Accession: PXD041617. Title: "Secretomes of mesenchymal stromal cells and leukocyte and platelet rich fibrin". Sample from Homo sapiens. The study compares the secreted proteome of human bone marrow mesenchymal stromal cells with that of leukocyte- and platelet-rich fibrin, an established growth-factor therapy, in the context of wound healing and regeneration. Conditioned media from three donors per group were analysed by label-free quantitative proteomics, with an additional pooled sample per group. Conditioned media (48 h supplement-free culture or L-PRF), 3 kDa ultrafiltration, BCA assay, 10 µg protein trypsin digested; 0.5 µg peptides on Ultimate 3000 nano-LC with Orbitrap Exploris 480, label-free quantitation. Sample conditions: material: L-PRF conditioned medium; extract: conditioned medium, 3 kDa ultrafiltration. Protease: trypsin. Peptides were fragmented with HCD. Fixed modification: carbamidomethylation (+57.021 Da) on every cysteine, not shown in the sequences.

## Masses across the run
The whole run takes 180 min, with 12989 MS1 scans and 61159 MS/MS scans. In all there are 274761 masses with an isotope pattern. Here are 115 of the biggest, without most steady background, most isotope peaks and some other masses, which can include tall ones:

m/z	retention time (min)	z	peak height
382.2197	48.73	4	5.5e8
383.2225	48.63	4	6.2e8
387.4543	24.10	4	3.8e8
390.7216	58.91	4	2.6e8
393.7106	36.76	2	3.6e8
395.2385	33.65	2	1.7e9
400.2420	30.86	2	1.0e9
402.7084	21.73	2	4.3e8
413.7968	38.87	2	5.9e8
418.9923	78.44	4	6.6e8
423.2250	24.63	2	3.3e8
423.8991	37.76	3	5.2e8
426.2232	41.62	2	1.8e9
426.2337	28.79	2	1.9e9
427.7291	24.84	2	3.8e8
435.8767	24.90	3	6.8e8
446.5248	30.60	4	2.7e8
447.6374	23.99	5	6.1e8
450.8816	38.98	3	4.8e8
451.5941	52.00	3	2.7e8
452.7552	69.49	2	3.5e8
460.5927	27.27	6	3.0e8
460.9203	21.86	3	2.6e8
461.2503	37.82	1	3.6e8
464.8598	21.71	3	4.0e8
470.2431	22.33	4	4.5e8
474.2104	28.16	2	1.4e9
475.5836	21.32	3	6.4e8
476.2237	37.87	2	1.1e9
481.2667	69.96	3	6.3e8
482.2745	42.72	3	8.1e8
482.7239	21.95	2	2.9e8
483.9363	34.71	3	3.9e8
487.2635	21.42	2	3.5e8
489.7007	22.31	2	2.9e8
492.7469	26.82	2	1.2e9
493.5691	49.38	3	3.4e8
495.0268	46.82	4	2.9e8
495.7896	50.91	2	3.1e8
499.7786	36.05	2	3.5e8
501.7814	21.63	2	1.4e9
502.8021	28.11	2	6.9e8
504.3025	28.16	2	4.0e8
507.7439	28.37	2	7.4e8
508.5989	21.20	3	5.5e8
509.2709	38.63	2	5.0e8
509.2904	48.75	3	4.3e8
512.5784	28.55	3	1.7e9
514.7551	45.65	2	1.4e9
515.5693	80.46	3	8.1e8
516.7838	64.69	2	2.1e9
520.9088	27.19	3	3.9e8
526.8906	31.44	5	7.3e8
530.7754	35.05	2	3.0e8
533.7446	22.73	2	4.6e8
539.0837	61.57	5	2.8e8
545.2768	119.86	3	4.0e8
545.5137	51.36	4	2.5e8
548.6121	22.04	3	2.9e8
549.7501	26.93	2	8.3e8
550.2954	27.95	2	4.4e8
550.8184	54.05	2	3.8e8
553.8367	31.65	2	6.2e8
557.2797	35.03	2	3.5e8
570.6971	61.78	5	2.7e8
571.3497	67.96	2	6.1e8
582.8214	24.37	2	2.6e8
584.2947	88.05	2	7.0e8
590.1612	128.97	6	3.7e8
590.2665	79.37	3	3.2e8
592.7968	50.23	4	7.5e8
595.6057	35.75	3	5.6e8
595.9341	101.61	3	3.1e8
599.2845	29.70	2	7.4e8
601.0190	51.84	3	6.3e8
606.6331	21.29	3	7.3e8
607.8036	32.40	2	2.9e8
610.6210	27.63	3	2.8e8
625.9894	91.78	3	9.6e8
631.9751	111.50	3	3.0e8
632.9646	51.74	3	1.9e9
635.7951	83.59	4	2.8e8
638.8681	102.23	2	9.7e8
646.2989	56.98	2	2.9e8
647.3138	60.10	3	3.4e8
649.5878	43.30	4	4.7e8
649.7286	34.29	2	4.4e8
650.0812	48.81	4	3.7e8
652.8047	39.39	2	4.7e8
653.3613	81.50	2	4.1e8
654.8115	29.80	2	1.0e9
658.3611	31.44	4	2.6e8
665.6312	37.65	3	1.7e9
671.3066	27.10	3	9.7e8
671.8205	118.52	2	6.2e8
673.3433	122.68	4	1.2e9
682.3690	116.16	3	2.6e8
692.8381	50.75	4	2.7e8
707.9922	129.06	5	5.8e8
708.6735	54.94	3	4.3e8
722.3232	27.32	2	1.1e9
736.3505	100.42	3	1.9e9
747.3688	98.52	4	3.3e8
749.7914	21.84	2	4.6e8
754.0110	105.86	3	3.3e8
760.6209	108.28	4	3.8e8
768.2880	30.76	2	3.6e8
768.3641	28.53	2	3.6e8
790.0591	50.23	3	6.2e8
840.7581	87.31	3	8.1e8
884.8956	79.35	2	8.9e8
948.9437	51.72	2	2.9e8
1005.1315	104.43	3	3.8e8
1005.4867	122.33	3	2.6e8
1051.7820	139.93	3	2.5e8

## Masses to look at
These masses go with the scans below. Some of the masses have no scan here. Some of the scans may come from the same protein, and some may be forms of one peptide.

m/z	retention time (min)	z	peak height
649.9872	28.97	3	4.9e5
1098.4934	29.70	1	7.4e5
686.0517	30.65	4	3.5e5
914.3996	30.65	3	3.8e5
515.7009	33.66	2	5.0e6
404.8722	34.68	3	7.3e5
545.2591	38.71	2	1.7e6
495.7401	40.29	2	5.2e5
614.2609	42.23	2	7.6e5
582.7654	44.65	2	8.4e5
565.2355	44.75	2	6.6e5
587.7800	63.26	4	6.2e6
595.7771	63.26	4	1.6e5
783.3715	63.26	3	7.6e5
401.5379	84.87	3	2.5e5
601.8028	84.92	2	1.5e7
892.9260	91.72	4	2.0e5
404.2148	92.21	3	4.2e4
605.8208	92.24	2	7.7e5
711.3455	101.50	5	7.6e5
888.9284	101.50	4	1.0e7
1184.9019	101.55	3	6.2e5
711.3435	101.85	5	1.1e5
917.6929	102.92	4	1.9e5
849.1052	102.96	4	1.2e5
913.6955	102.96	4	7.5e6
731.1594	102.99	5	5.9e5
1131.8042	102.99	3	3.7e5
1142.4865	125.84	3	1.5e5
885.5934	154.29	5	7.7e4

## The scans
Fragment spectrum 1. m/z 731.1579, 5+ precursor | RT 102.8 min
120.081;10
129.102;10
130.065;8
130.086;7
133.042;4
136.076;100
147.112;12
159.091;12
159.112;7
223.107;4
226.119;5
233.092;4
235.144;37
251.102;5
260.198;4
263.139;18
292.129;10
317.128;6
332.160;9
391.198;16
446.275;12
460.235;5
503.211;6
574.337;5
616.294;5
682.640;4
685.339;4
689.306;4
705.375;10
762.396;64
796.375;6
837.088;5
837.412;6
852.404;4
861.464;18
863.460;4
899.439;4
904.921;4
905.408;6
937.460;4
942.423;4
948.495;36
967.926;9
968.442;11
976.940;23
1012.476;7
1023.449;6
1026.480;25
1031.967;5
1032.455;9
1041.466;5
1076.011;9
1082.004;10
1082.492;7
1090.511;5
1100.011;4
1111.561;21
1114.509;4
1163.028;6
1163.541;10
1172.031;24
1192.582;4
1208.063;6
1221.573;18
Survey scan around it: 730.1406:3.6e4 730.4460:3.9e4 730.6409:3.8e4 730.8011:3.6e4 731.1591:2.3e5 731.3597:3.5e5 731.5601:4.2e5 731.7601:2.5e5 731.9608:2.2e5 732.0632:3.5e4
Putative peptide: VYQPQPHPQPPPYGHCVTDSGVVYSVGMQWLK
Confidence in the match: 0.90
Source protein: Fibronectin (FN1, P02751)
Fragment matches: 129.102 y1-H2O; 130.086 y1-NH3; 133.042 immonium C(cam); 136.076 immonium Y; 147.112 y1; 159.091 immonium W; 223.107 internal-YS-CO; 226.119 internal-QP; 233.092 internal-YS-H2O; 235.144 a2; 251.102 internal-YS; 260.198 y2; 263.139 b2; 292.129 internal-YQ; 317.128 internal-GMQ; 391.198 b3; 446.275 y3; 574.337 y4; 685.339 internal-PQPHPQ; 705.375 y5; 762.396 y6; 861.464 y7; 948.495 y8; 1100.011 b19++; 1111.561 y9; 1163.028 b21-H2O++; 1172.031 b21++; 1221.573 b22++

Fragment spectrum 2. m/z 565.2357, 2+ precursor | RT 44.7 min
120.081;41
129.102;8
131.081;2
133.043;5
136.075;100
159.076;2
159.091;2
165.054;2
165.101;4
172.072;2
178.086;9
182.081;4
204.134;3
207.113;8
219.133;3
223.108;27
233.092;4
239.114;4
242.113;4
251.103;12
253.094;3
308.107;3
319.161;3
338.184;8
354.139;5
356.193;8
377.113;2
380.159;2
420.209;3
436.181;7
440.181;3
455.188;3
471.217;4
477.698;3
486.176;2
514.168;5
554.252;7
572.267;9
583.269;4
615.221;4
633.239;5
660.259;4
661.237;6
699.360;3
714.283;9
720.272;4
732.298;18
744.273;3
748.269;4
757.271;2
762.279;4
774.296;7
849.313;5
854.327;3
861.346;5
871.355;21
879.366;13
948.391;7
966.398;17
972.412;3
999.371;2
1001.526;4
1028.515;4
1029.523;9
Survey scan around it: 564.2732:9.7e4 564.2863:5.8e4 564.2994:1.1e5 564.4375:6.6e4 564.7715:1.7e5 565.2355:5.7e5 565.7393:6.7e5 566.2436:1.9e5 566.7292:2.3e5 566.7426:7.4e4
Putative peptide: YSFCTDHTV
Confidence in the match: 0.99
Source protein: Fibronectin (FN1, P02751)
Fragment matches: 120.081 immonium F; 133.043 immonium C(cam); 136.075 immonium Y; 219.133 y2; 223.108 a2; 233.092 b2-H2O; 239.114 internal-HT; 251.103 b2; 253.094 internal-DH; 308.107 internal-FC; 338.184 y3-H2O; 354.139 internal-TDH; 356.193 y3; 377.113 internal-CTD; 380.159 b3-H2O; 455.188 internal-TDHT; 471.217 y4; 514.168 internal-CTDH; 554.252 y5-H2O; 572.267 y5; 714.283 y6-H2O; 732.298 y6; 879.366 y7; 948.391 y8-H2O; 966.398 y8

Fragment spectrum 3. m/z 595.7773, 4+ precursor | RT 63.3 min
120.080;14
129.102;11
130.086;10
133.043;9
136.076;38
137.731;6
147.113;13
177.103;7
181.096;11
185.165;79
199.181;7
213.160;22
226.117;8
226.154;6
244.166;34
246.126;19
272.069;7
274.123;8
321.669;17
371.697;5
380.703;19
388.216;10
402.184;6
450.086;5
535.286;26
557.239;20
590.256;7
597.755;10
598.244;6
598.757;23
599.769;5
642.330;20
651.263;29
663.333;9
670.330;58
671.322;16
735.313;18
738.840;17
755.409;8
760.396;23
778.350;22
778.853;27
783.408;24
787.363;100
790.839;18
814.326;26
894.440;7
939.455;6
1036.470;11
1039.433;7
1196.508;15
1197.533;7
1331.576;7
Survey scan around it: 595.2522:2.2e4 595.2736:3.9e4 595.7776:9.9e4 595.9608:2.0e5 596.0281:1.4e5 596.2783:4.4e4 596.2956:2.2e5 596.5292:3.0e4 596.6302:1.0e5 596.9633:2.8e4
Putative peptide: DNRGNLLQCICTGNGRGEW[Dioxidation]K
Confidence in the match: 0.35
Could also be: another sequence or form [0.65]
Source protein: Fibronectin (FN1, P02751), if the peptide is right
Fragment matches: 129.102 y1-H2O; 130.086 y1-NH3; 133.043 immonium C(cam); 147.113 y1; 557.239 b5; 598.757 y10++; 642.330 a6; 670.330 b6; 735.313 y12++; 755.409 a7; 783.408 b7; 790.839 y13-NH3++; 894.440 b8-NH3; 1036.470 y9; 1196.508 y10

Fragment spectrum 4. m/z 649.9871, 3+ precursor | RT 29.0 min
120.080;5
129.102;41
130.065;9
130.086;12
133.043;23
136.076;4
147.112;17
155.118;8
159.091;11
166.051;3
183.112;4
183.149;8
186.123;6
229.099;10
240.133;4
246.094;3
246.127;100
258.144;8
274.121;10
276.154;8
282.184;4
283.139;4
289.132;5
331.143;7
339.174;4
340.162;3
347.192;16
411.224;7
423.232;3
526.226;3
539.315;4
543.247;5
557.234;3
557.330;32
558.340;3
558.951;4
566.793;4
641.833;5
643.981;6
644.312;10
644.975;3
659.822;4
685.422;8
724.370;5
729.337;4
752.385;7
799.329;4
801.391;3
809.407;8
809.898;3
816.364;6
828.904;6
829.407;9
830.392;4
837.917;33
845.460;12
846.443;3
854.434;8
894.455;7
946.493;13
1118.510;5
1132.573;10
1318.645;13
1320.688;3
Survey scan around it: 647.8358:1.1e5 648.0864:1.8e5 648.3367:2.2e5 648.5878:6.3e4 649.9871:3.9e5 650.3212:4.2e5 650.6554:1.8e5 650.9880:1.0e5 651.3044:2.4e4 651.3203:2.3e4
Putative peptide: CLGNGKGEWTCKPIAEK
Confidence in the match: 0.99
Source protein: Fibronectin (FN1, P02751)
Fragment matches: 129.102 y1-H2O; 130.086 y1-NH3; 133.043 a1; 147.112 y1; 159.091 immonium W; 186.123 internal-GK; 246.127 a2; 258.144 y2-H2O; 274.121 b2; 276.154 y2; 289.132 internal-CK; 331.143 b3; 347.192 y3; 411.224 internal-PIAE; 423.232 y7++; 539.315 y5-H2O; 543.247 b10-H2O++; 557.330 y5; 566.793 y9++; 643.981 prec-H2O+++; 644.312 prec-NH3+++; 659.822 y11++; 685.422 y6; 752.385 y13++; 799.329 b8-NH3; 801.391 b14++; 809.407 y14++; 816.364 b8; 828.904 y15-H2O++; 829.407 y15-NH3++; 837.917 y15++; 845.460 y7; 894.455 y16++; 946.493 y8; 1132.573 y9; 1318.645 y11

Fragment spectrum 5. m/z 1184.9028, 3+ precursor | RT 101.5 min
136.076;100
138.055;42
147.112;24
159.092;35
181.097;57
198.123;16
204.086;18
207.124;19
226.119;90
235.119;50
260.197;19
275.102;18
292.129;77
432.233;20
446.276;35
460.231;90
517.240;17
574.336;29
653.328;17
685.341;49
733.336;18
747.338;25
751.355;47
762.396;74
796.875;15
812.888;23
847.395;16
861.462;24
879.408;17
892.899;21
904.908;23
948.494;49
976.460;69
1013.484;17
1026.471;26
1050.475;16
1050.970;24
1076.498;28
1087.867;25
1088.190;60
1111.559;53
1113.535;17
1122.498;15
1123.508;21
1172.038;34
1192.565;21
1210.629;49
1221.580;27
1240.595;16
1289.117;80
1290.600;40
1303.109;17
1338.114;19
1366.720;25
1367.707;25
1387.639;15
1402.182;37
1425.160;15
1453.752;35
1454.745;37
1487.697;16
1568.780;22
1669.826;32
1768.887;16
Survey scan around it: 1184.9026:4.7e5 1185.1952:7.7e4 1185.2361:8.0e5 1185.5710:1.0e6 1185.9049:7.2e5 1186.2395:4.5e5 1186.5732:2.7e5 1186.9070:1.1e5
Compared with scan 1, this peptide measures about 99.07 Da lighter. The peaks in common include scan 1's y1, y2, y3, y4, y6, y7, y8 and y9. Shifted by that mass, divided by the ion's charge: that scan's b3 to 292.129 (b2 here), b19++ to 1050.475 (b18++ here), b21++ to 1122.498 (b20++ here), b22++ to 1172.038 (b21++ here).
Putative peptide: YQPQPHPQPPPYGHCVTDSGVVYSVGMQWLK
Confidence in the match: 0.99
Source protein: Fibronectin (FN1, P02751)
Fragment matches: 136.076 immonium Y; 147.112 y1; 159.092 immonium W; 198.123 internal-QP-CO; 207.124 internal-PH-CO; 226.119 internal-QP; 235.119 internal-PH; 260.197 y2; 275.102 b2-NH3; 292.129 b2; 446.276 y3; 460.231 internal-PQPH; 517.240 b4; 574.336 y4; 685.341 internal-PQPHPQ; 733.336 b6-H2O; 751.355 b6; 762.396 y6; 812.888 b14++; 861.462 y7; 892.899 b15++; 948.494 y8; 976.460 b8; 1050.475 b18++; 1050.970 b18++ M+1; 1111.559 y9; 1122.498 b20++; 1172.038 b21++; 1210.629 y10; 1221.580 b22++; 1240.595 y22++; 1289.117 y23++; 1303.109 b23++; 1338.114 b24-NH3++; 1366.720 y12; 1387.639 b25-NH3++; 1453.752 y13; 1454.745 y13 M+1; 1487.697 b13; 1568.780 y14; 1669.826 y15; 1768.887 y16

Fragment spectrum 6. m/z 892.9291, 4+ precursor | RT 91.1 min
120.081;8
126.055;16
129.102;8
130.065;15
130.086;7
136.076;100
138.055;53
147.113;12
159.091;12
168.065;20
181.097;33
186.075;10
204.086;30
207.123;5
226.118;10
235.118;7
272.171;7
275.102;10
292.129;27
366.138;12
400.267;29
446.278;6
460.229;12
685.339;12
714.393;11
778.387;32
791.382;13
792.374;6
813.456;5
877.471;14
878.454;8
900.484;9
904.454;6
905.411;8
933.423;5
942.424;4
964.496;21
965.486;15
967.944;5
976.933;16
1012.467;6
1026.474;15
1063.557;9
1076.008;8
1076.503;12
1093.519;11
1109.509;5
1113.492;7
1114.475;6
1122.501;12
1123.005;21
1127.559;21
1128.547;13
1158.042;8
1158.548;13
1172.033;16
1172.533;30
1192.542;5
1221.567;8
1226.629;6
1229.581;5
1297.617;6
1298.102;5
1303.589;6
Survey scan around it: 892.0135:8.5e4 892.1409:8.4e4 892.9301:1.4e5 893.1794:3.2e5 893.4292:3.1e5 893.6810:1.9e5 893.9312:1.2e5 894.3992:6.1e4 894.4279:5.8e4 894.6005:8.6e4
Relative to scan 5, this peptide measures about 16.00 Da heavier. The peaks in common include scan 5's b2, b20++, b21++, b22++, y1 and y3. Moved by the same mass: that scan's y6 to 778.387, y7 to 877.471, y8 to 964.496, y9 to 1127.559, y10 to 1226.629.
Putative peptide: YQPQPHPQPPPYGHCVTDSGVVYSVGM[Oxidation]QWLK
Confidence in the match: 0.90
Source protein: Fibronectin (FN1, P02751)
Fragment matches: 129.102 y1-H2O; 130.086 y1-NH3; 136.076 immonium Y; 147.113 y1; 159.091 immonium W; 275.102 b2-NH3; 292.129 b2; 446.278 y3; 460.229 internal-PQPH; 685.339 internal-PQPHPQ; 714.393 y6-CH4SO; 778.387 y6; 877.471 y7; 933.423 b16-H2O++; 942.424 b16++; 964.496 y8; 1063.557 y9-CH4SO; 1113.492 b20-H2O++; 1122.501 b20++; 1123.005 b20++ M+1; 1127.559 y9; 1172.033 b21++; 1172.533 b21++ M+1; 1221.567 b22++; 1226.629 y10

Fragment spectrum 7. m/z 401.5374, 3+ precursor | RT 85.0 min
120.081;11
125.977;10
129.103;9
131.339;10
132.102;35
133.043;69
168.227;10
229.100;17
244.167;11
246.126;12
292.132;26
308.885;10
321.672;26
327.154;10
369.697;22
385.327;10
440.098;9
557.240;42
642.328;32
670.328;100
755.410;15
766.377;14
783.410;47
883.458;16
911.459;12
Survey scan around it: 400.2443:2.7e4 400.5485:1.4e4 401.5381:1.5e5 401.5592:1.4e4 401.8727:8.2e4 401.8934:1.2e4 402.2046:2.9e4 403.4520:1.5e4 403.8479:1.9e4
Putative peptide: DNRGNLLQCI
Confidence in the match: 0.99
Source protein: Fibronectin (FN1, P02751)
Fragment matches: 132.102 y1; 133.043 immonium C(cam); 292.132 y2; 327.154 b6-NH3++; 557.240 b5; 642.328 a6; 670.328 b6; 755.410 a7; 766.377 b7-NH3; 783.410 b7; 911.459 b8

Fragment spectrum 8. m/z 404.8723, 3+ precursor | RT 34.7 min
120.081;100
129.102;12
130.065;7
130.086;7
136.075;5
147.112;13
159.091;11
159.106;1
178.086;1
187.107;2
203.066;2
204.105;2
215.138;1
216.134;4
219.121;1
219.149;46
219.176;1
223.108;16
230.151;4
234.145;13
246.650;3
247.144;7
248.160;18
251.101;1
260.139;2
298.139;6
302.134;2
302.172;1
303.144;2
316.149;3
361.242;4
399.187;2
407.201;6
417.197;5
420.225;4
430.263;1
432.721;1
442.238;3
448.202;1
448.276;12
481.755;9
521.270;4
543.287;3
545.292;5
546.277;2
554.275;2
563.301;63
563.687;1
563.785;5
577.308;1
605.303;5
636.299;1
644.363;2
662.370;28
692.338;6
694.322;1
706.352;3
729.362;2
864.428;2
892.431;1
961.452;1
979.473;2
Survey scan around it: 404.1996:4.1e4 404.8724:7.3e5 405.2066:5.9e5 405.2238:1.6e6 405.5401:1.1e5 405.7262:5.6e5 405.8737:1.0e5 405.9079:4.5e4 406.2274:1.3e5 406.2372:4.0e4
Putative peptide: SYRIGDTWSK
Confidence in the match: 0.99
Source protein: Fibronectin (FN1, P02751)
Fragment matches: 129.102 y1-H2O; 130.086 y1-NH3; 136.075 immonium Y; 147.112 y1; 159.091 immonium W; 204.105 b3++; 216.134 y2-H2O; 223.108 a2; 234.145 y2; 251.101 b2; 407.201 b3; 420.225 y3; 442.238 internal-RIGD; 481.755 y8++; 521.270 y4; 577.308 b5; 636.299 y5; 692.338 b6; 961.452 b8-H2O

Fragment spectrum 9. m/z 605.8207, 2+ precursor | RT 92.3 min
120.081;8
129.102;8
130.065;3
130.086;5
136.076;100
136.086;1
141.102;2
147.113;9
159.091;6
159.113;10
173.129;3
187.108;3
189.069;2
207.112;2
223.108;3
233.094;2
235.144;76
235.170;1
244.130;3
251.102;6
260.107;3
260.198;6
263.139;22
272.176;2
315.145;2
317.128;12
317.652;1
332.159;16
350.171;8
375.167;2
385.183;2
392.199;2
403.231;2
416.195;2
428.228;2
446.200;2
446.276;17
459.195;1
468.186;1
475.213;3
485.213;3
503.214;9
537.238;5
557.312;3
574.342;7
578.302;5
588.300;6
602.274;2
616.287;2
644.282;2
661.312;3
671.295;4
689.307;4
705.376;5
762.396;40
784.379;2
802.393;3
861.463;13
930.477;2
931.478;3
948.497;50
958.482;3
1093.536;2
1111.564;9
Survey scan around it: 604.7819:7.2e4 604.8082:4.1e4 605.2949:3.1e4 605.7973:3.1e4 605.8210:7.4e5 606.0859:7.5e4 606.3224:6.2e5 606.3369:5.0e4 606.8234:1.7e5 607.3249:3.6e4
Against scan 5, this peptide measures about 2342.06 Da lighter. The peaks in common include scan 5's y1, y2, y3, y6, y7, y8 and y9.
Putative peptide: VYSVGMQWLK
Confidence in the match: 0.99
Source protein: Fibronectin (FN1, P02751)
Fragment matches: 129.102 y1-H2O; 130.086 y1-NH3; 136.076 immonium Y; 147.113 y1; 159.091 immonium W; 159.113 internal-SV-CO; 187.108 internal-SV; 189.069 internal-GM; 223.108 internal-YS-CO; 233.094 internal-YS-H2O; 235.144 a2; 244.130 internal-SVG; 251.102 internal-YS; 260.107 internal-MQ; 260.198 y2; 263.139 b2; 315.145 internal-QW; 317.128 internal-GMQ; 332.159 b3-H2O; 350.171 b3; 375.167 internal-SVGM; 416.195 internal-VGMQ; 428.228 internal-QWL; 446.276 y3; 557.312 y4-NH3; 705.376 y5; 762.396 y6; 861.463 y7; 931.478 y8-NH3; 948.497 y8; 1111.564 y9

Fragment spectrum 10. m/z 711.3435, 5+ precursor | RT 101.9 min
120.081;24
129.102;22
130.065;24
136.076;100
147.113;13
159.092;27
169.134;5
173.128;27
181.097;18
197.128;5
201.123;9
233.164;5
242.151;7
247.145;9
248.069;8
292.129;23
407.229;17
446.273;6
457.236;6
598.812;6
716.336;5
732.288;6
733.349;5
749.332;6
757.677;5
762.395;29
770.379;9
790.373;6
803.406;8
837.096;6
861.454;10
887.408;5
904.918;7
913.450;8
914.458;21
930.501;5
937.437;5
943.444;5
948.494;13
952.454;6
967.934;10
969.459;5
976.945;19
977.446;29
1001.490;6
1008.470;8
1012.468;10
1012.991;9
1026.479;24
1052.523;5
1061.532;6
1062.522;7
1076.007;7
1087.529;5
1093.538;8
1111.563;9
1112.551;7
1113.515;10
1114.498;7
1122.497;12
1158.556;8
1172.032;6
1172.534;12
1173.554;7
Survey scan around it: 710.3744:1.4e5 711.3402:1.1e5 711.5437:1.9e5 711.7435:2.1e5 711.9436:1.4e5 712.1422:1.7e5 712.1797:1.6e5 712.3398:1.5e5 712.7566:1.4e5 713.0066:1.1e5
The same neutral mass as scan 5, in a different charge state and at about the same time. Shared peaks include scan 5's b2, b20++, b21++, y1, y3, y6, y8 and y9.
Putative peptide: YQPQPHPQPPPYGHCVTDSGVVYSVGMQWLK
Confidence in the match: 0.90
Source protein: Fibronectin (FN1, P02751)
Fragment matches: 129.102 y1-H2O; 136.076 immonium Y; 147.113 y1; 159.092 immonium W; 292.129 b2; 446.273 y3; 762.395 y6; 948.494 y8; 1093.538 y9-H2O; 1111.563 y9; 1122.497 b20++; 1172.032 b21++; 1172.534 b21++ M+1

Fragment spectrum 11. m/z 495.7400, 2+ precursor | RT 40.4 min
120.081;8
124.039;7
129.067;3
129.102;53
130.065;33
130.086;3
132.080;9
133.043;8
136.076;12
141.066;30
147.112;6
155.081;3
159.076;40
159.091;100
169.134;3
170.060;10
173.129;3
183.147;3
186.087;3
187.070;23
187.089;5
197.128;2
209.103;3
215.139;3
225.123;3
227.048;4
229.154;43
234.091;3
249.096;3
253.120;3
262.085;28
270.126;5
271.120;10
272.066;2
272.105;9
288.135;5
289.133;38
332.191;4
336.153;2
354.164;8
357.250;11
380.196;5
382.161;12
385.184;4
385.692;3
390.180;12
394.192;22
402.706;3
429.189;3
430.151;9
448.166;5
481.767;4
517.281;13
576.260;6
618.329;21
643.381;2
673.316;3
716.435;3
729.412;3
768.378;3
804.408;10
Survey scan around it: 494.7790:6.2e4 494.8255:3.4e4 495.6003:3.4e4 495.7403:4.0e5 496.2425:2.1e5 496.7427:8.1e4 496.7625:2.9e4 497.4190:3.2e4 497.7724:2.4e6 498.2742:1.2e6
Putative peptide: GEWTCKPI
Confidence in the match: 0.98
Source protein: Fibronectin (FN1, P02751)
Fragment matches: 133.043 immonium C(cam); 159.076 a2; 159.091 immonium W; 187.070 b2; 229.154 y2; 234.091 internal-TC-CO; 262.085 internal-TC; 270.126 internal-WT-H2O; 288.135 internal-WT; 289.133 internal-CK; 357.250 y3; 390.180 internal-TCK; 394.192 y6-NH3++; 402.706 y6++; 448.166 internal-WTC; 517.281 y4; 576.260 internal-WTCK; 618.329 y5; 804.408 y6

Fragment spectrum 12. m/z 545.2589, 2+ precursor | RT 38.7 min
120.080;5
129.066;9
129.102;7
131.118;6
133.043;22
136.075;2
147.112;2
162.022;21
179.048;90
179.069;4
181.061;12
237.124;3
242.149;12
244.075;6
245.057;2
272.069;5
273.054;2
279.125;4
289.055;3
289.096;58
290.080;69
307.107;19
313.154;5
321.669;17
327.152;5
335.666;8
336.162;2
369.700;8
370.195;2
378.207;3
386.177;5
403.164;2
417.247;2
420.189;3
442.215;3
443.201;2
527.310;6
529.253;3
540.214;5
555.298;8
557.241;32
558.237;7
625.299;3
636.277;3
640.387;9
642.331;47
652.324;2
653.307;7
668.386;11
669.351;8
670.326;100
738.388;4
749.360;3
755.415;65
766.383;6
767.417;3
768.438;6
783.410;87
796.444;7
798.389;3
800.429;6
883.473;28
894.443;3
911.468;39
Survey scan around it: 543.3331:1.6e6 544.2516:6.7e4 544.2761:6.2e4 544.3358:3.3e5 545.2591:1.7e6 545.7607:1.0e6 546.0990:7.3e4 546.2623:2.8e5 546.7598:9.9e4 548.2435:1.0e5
Relative to scan 7, this peptide measures about 113.09 Da lighter. Recurring here: that scan's b5, b6, b7 and b8. Moved by the same mass: that scan's y2 to 179.048 (y1 here).
Putative peptide: DNRGNLLQC
Confidence in the match: 0.99
Source protein: Fibronectin (FN1, P02751)
Fragment matches: 133.043 immonium C(cam); 179.048 y1; 242.149 internal-LQ; 279.125 b5++; 289.096 y2-H2O; 290.080 y2-NH3; 307.107 y2; 327.152 b6-NH3++; 335.666 b6++; 386.177 b3; 403.164 y3-NH3; 420.189 y3; 442.215 internal-NRGN; 443.201 b4; 540.214 b5-NH3; 557.241 b5; 642.331 a6; 670.326 b6; 755.415 a7; 766.383 b7-NH3; 783.410 b7; 883.473 a8; 894.443 b8-NH3; 911.468 b8

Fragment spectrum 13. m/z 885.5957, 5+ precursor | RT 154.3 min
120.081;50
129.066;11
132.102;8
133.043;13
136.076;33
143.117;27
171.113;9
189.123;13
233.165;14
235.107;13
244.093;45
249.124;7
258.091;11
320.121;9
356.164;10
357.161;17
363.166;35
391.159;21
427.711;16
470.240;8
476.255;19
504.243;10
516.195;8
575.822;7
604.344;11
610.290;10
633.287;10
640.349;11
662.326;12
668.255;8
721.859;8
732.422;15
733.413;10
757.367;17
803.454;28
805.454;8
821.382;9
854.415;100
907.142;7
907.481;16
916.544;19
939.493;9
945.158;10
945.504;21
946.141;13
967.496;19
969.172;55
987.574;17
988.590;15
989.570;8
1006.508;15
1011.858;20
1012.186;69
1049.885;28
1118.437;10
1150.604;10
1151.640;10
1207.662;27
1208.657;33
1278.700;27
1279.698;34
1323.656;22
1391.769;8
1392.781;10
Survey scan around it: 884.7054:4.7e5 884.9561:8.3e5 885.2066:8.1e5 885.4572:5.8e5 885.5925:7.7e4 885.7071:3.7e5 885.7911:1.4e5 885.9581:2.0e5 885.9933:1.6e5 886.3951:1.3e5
Putative peptide: QMLCTCLGNGVSCQETAVTQTYGGN[Ammonia-loss]SNGEPCVLPFTYNGR
Confidence in the match: 0.10
Could also be: QMLCTCLGNGVSCQETAVTQTYGGNSN[Ammonia-loss]GEPCVLPFTYNGR [0.10]; QMLCTCLGN[Ammonia-loss]GVSCQETAVTQTYGGNSNGEPCVLPFTYNGR [0.05]; QMLCTCLGNGVSCQETAVTQ[Ammonia-loss]TYGGNSNGEPCVLPFTYNGR [0.05]; another sequence or form [0.70]
Source protein: Fibronectin (FN1, P02751), if the peptide is right
Fragment matches, assuming the first: 120.081 immonium F; 133.043 immonium C(cam); 136.076 immonium Y; 356.164 b3-NH3; 357.161 internal-PCV; 427.711 y7++; 470.240 internal-PCVL; 516.195 b4-NH3; 610.290 y5; 662.326 y11++; 757.367 y6; 854.415 y7; 967.496 y8; 1118.437 b10-NH3; 1323.656 y11

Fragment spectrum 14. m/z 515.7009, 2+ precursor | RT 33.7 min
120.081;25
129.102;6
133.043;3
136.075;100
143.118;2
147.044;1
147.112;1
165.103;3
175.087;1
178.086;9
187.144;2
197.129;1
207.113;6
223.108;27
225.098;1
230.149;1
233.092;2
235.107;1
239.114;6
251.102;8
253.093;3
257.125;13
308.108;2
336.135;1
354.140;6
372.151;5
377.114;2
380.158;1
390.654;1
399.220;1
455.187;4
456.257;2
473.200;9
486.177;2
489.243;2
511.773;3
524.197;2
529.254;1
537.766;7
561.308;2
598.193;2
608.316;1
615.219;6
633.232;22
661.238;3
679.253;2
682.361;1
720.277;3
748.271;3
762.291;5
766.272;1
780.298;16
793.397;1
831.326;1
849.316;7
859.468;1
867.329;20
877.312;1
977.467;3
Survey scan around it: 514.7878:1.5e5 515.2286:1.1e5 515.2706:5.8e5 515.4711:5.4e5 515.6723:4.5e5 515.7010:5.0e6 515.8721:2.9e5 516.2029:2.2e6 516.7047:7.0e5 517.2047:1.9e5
Relative to scan 2, the neutral mass is about 99.07 Da lighter. The peaks in common include that scan's b2. Moved by the same mass: that scan's y3 to 257.125 (y2 here), y4 to 372.151 (y3 here), y5 to 473.200 (y4 here), y6 to 633.232 (y5 here), y7 to 780.298 (y6 here).
Putative peptide: YSFCTDHT
Confidence in the match: 0.99
Source protein: Fibronectin (FN1, P02751)
Fragment matches: 120.081 immonium F; 133.043 immonium C(cam); 136.075 immonium Y; 207.113 internal-SF-CO; 223.108 a2; 225.098 internal-DH-CO; 233.092 b2-H2O; 235.107 internal-SF; 239.114 y2-H2O; 251.102 b2; 253.093 internal-DH; 257.125 y2; 308.108 internal-FC; 354.140 y3-H2O; 372.151 y3; 377.114 internal-CTD; 380.158 b3-H2O; 390.654 y6++; 455.187 y4-H2O; 473.200 y4; 615.219 y5-H2O; 633.232 y5; 762.291 y6-H2O; 780.298 y6; 849.316 y7-H2O; 867.329 y7

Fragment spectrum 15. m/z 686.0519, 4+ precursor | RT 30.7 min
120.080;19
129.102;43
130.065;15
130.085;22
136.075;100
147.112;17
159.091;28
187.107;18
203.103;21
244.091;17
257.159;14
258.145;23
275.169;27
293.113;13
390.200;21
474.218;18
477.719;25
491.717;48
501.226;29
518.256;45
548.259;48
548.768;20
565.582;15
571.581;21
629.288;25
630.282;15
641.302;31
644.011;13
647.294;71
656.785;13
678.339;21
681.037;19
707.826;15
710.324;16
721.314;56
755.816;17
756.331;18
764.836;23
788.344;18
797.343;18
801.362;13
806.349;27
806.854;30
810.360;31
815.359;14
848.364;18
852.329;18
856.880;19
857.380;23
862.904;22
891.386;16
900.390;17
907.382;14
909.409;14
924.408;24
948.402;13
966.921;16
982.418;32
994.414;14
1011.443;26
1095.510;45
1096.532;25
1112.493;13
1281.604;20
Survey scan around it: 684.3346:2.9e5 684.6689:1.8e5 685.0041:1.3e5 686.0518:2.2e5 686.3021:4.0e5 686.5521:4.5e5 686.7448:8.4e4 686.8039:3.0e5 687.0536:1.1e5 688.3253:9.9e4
Putative peptide: TTEGRQDGHLWCSTTSNYEQDQK
Confidence in the match: 0.99
Source protein: Fibronectin (FN1, P02751)
Fragment matches: 129.102 y1-H2O; 130.085 y1-NH3; 136.075 immonium Y; 147.112 y1; 159.091 immonium W; 203.103 b2; 244.091 internal-QD; 257.159 y2-H2O; 258.145 y2-NH3; 275.169 y2; 293.113 internal-YE; 390.200 y3; 491.717 b9++; 501.226 y4-NH3; 518.256 y4; 548.259 b10++; 629.288 y5-H2O; 630.282 y5-NH3; 641.302 b11++; 647.294 y5; 721.314 b12++; 755.816 b13-H2O++; 756.331 b13-NH3++; 764.836 b13++; 788.344 b7; 806.349 b14-H2O++; 806.854 b14-NH3++; 810.360 y6; 815.359 b14++; 856.880 b15-H2O++; 857.380 b15-NH3++; 900.390 b16-H2O++; 907.382 y7-NH3; 909.409 b16++; 924.408 y7; 982.418 b9; 994.414 y8-NH3; 1011.443 y8; 1095.510 b10; 1112.493 y9; 1281.604 b11

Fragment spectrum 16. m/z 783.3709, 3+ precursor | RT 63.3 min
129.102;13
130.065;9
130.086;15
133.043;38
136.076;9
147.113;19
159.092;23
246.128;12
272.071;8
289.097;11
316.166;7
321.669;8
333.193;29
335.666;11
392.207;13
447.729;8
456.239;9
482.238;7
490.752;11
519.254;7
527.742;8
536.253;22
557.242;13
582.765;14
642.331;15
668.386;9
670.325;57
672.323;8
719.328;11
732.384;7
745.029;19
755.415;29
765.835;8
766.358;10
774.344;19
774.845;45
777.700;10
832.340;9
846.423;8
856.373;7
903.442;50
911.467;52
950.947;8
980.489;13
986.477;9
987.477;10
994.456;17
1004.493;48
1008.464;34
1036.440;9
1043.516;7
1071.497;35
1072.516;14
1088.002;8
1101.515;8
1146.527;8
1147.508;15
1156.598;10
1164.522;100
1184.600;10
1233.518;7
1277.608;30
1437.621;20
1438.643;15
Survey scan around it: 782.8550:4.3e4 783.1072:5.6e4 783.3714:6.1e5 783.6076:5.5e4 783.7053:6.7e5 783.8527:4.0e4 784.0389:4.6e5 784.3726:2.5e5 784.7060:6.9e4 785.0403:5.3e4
Against scan 7, the neutral mass is about 1145.50 Da heavier. Shared peaks include scan 7's b5, b6 and b8. Moved by the same mass: that scan's y1 to 1277.608 (y11 here), y2 to 1437.621 (y12 here).
Putative peptide: DNRGNLLQCICTGNGRGEWK
Confidence in the match: 0.99
Source protein: Fibronectin (FN1, P02751)
Fragment matches: 129.102 y1-H2O; 130.086 y1-NH3; 133.043 immonium C(cam); 147.113 y1; 159.092 immonium W; 289.097 internal-QC; 316.166 y2-NH3; 333.193 y2; 335.666 b6++; 392.207 b7++; 447.729 b8-NH3++; 456.239 b8++; 519.254 y4; 527.742 b9-NH3++; 536.253 b9++; 557.242 b5; 582.765 y10++; 642.331 a6; 670.325 b6; 719.328 y12++; 732.384 y6; 745.029 y19+++; 774.344 y13-H2O++; 774.845 y13-NH3++; 777.700 prec-NH3+++; 846.423 y7; 903.442 y8; 911.467 b8; 986.477 y9-H2O; 987.477 y9-NH3; 1004.493 y9; 1008.464 b18++; 1071.497 b9; 1101.515 b19++; 1146.527 y10-H2O; 1147.508 y10-NH3; 1156.598 a10; 1164.522 y10; 1184.600 b10; 1277.608 y11; 1437.621 y12

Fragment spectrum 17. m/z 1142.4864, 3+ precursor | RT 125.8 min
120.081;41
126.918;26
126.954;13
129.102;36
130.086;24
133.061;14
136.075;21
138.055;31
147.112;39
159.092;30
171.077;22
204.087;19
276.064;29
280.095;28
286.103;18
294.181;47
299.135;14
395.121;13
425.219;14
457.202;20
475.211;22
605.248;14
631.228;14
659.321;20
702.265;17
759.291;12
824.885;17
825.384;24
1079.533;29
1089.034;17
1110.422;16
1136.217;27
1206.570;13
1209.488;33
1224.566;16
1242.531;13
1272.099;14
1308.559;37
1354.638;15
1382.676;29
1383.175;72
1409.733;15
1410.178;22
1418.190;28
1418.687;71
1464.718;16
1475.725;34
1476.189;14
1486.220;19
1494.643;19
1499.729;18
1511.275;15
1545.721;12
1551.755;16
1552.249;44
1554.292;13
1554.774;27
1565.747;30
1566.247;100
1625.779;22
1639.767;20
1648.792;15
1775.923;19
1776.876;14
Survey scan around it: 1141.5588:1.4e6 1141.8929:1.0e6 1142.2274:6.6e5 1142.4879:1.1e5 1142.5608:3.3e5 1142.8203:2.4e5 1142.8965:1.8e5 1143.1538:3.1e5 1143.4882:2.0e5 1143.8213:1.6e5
Putative peptide: CFDHAAGTSYVVGETWEKPYQGWMMVDCT
Confidence in the match: 0.90
Source protein: Fibronectin (FN1, P02751)
Fragment matches: 120.081 immonium F; 136.075 immonium Y; 159.092 immonium W; 280.095 y2; 395.121 y3; 605.248 b11++; 631.228 b5; 702.265 b6; 759.291 b7; 1110.422 b10; 1209.488 b11; 1242.531 b22++; 1308.559 b12; 1494.643 b14

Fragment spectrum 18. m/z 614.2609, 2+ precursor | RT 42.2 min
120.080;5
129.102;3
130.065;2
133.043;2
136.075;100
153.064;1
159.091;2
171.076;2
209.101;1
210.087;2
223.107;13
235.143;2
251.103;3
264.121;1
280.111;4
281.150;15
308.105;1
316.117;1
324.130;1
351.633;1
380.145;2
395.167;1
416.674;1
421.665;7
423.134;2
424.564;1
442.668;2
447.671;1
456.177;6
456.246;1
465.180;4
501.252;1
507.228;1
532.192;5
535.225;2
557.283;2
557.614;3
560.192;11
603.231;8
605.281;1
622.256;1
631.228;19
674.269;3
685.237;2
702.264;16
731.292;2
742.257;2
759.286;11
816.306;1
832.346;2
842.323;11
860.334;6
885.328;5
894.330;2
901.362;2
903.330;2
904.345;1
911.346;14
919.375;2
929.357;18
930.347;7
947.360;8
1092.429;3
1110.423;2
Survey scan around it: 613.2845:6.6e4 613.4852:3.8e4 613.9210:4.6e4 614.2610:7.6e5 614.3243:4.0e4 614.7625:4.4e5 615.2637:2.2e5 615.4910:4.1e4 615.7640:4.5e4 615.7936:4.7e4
Against scan 17, the neutral mass is about 2197.93 Da lighter. The peaks in common include that scan's b5, b6, b7 and b10.
Putative peptide: CFDHAAGTSYV
Confidence in the match: 0.99
Source protein: Fibronectin (FN1, P02751)
Fragment matches: 120.080 immonium F; 133.043 a1; 136.075 immonium Y; 209.101 internal-HA; 223.107 internal-SY-CO; 251.103 internal-SY; 280.111 a2; 281.150 y2; 308.105 b2; 316.117 b5++; 324.130 internal-DHA; 351.633 b6++; 380.145 b7++; 395.167 internal-DHAA; 421.665 b8-H2O++; 423.134 b3; 465.180 b9-H2O++; 532.192 a4; 560.192 b4; 603.231 a5; 631.228 b5; 674.269 a6; 702.264 b6; 731.292 a7; 759.286 b7; 842.323 b8-H2O; 860.334 b8; 919.375 a9; 929.357 b9-H2O; 947.360 b9; 1092.429 b10-H2O; 1110.423 b10

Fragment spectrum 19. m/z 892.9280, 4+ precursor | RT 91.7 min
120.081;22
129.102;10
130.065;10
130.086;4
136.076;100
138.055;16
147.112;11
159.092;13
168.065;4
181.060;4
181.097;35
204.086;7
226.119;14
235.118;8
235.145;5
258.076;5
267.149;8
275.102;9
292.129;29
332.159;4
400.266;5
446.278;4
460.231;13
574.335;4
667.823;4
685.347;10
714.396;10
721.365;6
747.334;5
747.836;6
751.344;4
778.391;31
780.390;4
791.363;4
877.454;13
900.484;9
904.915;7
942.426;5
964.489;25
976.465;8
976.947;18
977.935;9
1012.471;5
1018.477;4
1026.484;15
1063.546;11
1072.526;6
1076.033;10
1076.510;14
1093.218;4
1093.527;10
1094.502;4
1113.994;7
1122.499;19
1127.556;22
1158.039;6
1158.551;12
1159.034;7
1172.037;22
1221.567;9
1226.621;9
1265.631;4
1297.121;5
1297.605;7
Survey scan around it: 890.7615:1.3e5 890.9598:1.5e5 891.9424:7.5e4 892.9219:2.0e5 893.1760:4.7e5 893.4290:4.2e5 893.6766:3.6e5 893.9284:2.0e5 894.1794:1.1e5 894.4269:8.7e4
Same precursor as scan 6. The peaks in common include that scan's b22++, y1, y3, y6, y7, y8, y9 and y10.
Putative peptide: YQPQPHPQPPPYGHCVTDSGVVYSVGM[Oxidation]QWLK
Confidence in the match: 0.90
Source protein: Fibronectin (FN1, P02751)
Fragment matches: 129.102 y1-H2O; 130.086 y1-NH3; 136.076 immonium Y; 147.112 y1; 159.092 immonium W; 226.119 internal-QP; 235.118 internal-PH; 275.102 b2-NH3; 292.129 b2; 446.278 y3; 460.231 internal-PQPH; 574.335 y4; 714.396 y6-CH4SO; 721.365 y5; 751.344 b6; 778.391 y6; 877.454 y7; 942.426 b16++; 964.489 y8; 976.465 b8; 1113.994 b20-NH3++; 1122.499 b20++; 1127.556 y9; 1172.037 b21++; 1221.567 b22++; 1226.621 y10; 1297.121 y23++

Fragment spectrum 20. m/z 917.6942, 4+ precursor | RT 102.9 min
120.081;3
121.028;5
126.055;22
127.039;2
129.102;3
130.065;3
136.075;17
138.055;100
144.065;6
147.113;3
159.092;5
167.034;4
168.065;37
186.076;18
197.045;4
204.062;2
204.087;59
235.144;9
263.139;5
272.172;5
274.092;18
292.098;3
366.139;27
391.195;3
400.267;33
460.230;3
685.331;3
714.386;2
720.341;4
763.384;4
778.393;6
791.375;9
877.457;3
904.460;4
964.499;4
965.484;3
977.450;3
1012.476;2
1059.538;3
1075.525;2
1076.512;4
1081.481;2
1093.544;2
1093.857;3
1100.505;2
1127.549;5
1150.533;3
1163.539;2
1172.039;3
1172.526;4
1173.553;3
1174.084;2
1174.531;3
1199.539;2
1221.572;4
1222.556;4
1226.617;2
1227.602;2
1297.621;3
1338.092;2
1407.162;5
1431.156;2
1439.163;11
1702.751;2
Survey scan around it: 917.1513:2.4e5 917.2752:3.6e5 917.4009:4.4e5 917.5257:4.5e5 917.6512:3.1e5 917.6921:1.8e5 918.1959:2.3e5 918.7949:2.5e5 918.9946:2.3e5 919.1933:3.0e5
Against scan 1, the neutral mass is about 15.99 Da heavier. Shared peaks include that scan's b2, b3, b21++, b22++ and y1. Shifted by that mass: scan 1's y6 to 778.393, y7 to 877.457, y8 to 964.499, y9 to 1127.549.
Putative peptide: VYQPQPHPQPPPYGHCVTDSGVVYSVGM[Oxidation]QWLK
Confidence in the match: 0.75
Could also be: VYQPQPHPQPPPYGHCVTDSGVVYSVGMQW[Oxidation]LK [0.10]
Source protein: Fibronectin (FN1, P02751)
Fragment matches, assuming the first: 129.102 y1-H2O; 136.075 immonium Y; 147.113 y1; 159.092 immonium W; 235.144 a2; 263.139 b2; 391.195 b3; 778.393 y6; 877.457 y7; 964.499 y8; 1075.525 b9; 1127.549 y9; 1163.539 b21-NH3++; 1172.039 b21++; 1174.531 b31+++; 1221.572 b22++; 1226.617 y10

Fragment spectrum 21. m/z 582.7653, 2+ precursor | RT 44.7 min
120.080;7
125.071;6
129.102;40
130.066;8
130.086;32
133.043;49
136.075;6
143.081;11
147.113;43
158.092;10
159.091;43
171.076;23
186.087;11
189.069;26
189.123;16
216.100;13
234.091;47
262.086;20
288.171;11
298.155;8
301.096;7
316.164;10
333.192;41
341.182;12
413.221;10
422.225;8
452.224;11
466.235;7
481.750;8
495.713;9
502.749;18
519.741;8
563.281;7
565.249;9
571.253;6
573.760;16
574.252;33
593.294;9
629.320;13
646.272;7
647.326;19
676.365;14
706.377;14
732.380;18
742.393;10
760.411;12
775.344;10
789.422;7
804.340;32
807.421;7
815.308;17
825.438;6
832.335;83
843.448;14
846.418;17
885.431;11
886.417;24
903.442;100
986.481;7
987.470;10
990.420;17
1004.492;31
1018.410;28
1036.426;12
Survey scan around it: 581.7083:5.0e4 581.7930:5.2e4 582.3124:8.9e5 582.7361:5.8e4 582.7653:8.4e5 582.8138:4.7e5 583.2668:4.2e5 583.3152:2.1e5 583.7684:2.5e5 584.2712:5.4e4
Relative to scan 16, this peptide measures about 1183.57 Da lighter. The peaks in common include scan 16's y1, y2, y6, y7, y8 and y9.
Putative peptide: CTGNGRGEWK
Confidence in the match: 0.99
Source protein: Fibronectin (FN1, P02751)
Fragment matches: 129.102 y1-H2O; 130.086 y1-NH3; 133.043 a1; 147.113 y1; 159.091 immonium W; 234.091 a2; 262.086 b2; 301.096 b3-H2O; 316.164 y2-NH3; 333.192 y2; 452.224 y8++; 502.749 y9++; 573.760 prec-H2O++; 574.252 prec-NH3++; 646.272 b6; 732.380 y6; 804.340 a8; 815.308 b8-NH3; 832.335 b8; 846.418 y7; 885.431 y8-H2O; 886.417 y8-NH3; 903.442 y8; 986.481 y9-H2O; 987.470 y9-NH3; 990.420 a9; 1004.492 y9; 1018.410 b9

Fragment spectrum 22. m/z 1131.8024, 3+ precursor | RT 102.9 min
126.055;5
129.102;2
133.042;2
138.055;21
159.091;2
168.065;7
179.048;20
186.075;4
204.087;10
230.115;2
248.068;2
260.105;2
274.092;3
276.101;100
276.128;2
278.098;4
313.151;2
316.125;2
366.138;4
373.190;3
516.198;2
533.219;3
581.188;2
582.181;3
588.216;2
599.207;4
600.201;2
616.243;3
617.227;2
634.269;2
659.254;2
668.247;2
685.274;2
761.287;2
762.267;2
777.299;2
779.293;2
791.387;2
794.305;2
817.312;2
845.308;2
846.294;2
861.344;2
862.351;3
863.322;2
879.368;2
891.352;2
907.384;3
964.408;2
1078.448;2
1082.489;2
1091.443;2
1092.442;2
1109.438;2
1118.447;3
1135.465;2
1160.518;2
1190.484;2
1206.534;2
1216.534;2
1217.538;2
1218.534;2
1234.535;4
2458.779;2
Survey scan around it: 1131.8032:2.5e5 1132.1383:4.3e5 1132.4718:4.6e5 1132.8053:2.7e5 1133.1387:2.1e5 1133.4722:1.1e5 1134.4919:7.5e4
Putative peptide: QMLCTCLGNGVSCQETAVTQTYGGNSNGEPC
Confidence in the match: 0.90
Source protein: Fibronectin (FN1, P02751)
Fragment matches: 133.042 immonium C(cam); 179.048 y1; 230.115 internal-TQ; 248.068 internal-SC; 260.105 b2; 276.101 y2; 316.125 internal-NSN; 373.190 b3; 516.198 b4-NH3; 533.219 b4; 634.269 b5; 794.305 b6; 907.384 b7; 964.408 b8; 1078.448 b9; 1118.447 b10-NH3; 1135.465 b10; 1216.534 b11-H2O; 1217.538 b11-H2O M+1; 1218.534 b11-H2O M+2; 1234.535 b11

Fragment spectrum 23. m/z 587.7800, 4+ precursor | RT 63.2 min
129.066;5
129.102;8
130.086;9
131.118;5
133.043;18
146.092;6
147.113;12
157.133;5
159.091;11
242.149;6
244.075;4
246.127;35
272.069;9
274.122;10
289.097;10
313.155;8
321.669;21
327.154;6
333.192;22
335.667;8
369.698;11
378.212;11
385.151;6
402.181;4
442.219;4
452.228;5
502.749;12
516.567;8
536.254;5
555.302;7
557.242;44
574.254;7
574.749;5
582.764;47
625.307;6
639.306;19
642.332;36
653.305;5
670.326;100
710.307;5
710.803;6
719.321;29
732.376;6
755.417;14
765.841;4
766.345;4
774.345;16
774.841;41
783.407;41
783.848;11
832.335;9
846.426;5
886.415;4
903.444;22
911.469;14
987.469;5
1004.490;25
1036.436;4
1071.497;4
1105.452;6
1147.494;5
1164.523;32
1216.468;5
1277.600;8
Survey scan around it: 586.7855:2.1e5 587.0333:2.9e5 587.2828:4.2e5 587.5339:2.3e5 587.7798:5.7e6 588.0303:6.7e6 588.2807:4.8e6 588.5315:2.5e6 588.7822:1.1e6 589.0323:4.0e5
The same neutral mass as scan 16, in a different charge state and at about the same time. The peaks in common include scan 16's y6, y7, y8, y9, y10, y10++, y11 and y12++.
Putative peptide: DNRGNLLQCICTGNGRGEWK
Confidence in the match: 0.99
Source protein: Fibronectin (FN1, P02751)
Fragment matches: 129.102 y1-H2O; 130.086 y1-NH3; 133.043 immonium C(cam); 147.113 y1; 159.091 immonium W; 242.149 internal-LQ; 246.127 internal-CI-CO; 274.122 internal-CI; 289.097 internal-QC; 327.154 b6-NH3++; 333.192 y2; 335.667 b6++; 402.181 internal-LQC; 442.219 internal-NRGN; 452.228 y8++; 502.749 y9++; 536.254 b9++; 557.242 b5; 574.254 y10-NH3++; 582.764 y10++; 639.306 y11++; 642.332 a6; 653.305 b6-NH3; 670.326 b6; 710.803 y12-NH3++; 719.321 y12++; 732.376 y6; 755.417 a7; 774.345 y13-H2O++; 774.841 y13-NH3++; 783.407 b7; 846.426 y7; 886.415 y8-NH3; 903.444 y8; 911.469 b8; 987.469 y9-NH3; 1004.490 y9; 1071.497 b9; 1147.494 y10-NH3; 1164.523 y10; 1277.600 y11

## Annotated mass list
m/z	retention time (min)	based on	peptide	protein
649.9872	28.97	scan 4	CLGNGKGEWTCKPIAEK	FN1
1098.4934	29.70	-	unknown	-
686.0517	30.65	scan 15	TTEGRQDGHLWCSTTSNYEQDQK	FN1
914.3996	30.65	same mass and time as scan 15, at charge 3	TTEGRQDGHLWCSTTSNYEQDQK	FN1
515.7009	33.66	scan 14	YSFCTDHT	FN1
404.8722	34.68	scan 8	SYRIGDTWSK	FN1
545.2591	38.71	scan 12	DNRGNLLQC	FN1
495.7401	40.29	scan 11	GEWTCKPI	FN1
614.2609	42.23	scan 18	CFDHAAGTSYV	FN1
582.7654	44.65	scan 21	CTGNGRGEWK	FN1
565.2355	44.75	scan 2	YSFCTDHTV	FN1
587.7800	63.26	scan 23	DNRGNLLQCICTGNGRGEWK	FN1
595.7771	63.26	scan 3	DNRGNLLQCICTGNGRGEW[Dioxidation]K (only a guess)	FN1, if the peptide is right
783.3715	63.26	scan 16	DNRGNLLQCICTGNGRGEWK	FN1
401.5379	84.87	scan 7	DNRGNLLQCI	FN1
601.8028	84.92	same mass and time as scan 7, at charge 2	DNRGNLLQCI	FN1
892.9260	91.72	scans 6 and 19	YQPQPHPQPPPYGHCVTDSGVVYSVGM[Oxidation]QWLK	FN1
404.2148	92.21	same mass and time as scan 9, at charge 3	VYSVGMQWLK	FN1
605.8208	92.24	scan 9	VYSVGMQWLK	FN1
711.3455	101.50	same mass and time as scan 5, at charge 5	YQPQPHPQPPPYGHCVTDSGVVYSVGMQWLK	FN1
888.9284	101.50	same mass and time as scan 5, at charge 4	YQPQPHPQPPPYGHCVTDSGVVYSVGMQWLK	FN1
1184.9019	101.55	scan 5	YQPQPHPQPPPYGHCVTDSGVVYSVGMQWLK	FN1
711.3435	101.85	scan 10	YQPQPHPQPPPYGHCVTDSGVVYSVGMQWLK	FN1
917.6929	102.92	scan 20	VYQPQPHPQPPPYGHCVTDSGVVYSVGM[Oxidation]QWLK (site uncertain)	FN1
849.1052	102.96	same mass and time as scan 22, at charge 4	QMLCTCLGNGVSCQETAVTQTYGGNSNGEPC	FN1
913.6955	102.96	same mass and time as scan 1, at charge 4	VYQPQPHPQPPPYGHCVTDSGVVYSVGMQWLK	FN1
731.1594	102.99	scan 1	VYQPQPHPQPPPYGHCVTDSGVVYSVGMQWLK	FN1
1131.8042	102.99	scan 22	QMLCTCLGNGVSCQETAVTQTYGGNSNGEPC	FN1
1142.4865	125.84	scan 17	CFDHAAGTSYVVGETWEKPYQGWMMVDCT	FN1
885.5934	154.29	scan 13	QMLCTCLGNGVSCQETAVTQTYGGN[Ammonia-loss]SNGEPCVLPFTYNGR (only a guess)	FN1, if the peptide is right

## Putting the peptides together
- Scans 1, 2, 4, 5, 6, 7, 8, 9, 10, 11, 12, 14, 15, 16, 17, 18, 19, 20, 21, 22 and 23: 16 peptides of Fibronectin (FN1, P02751). These scans cover residues 169-214, 239-248, 250-269, 293-324, 330-360 and 375-406 of its 2477 residues. Scans 3 and 13 may belong here too.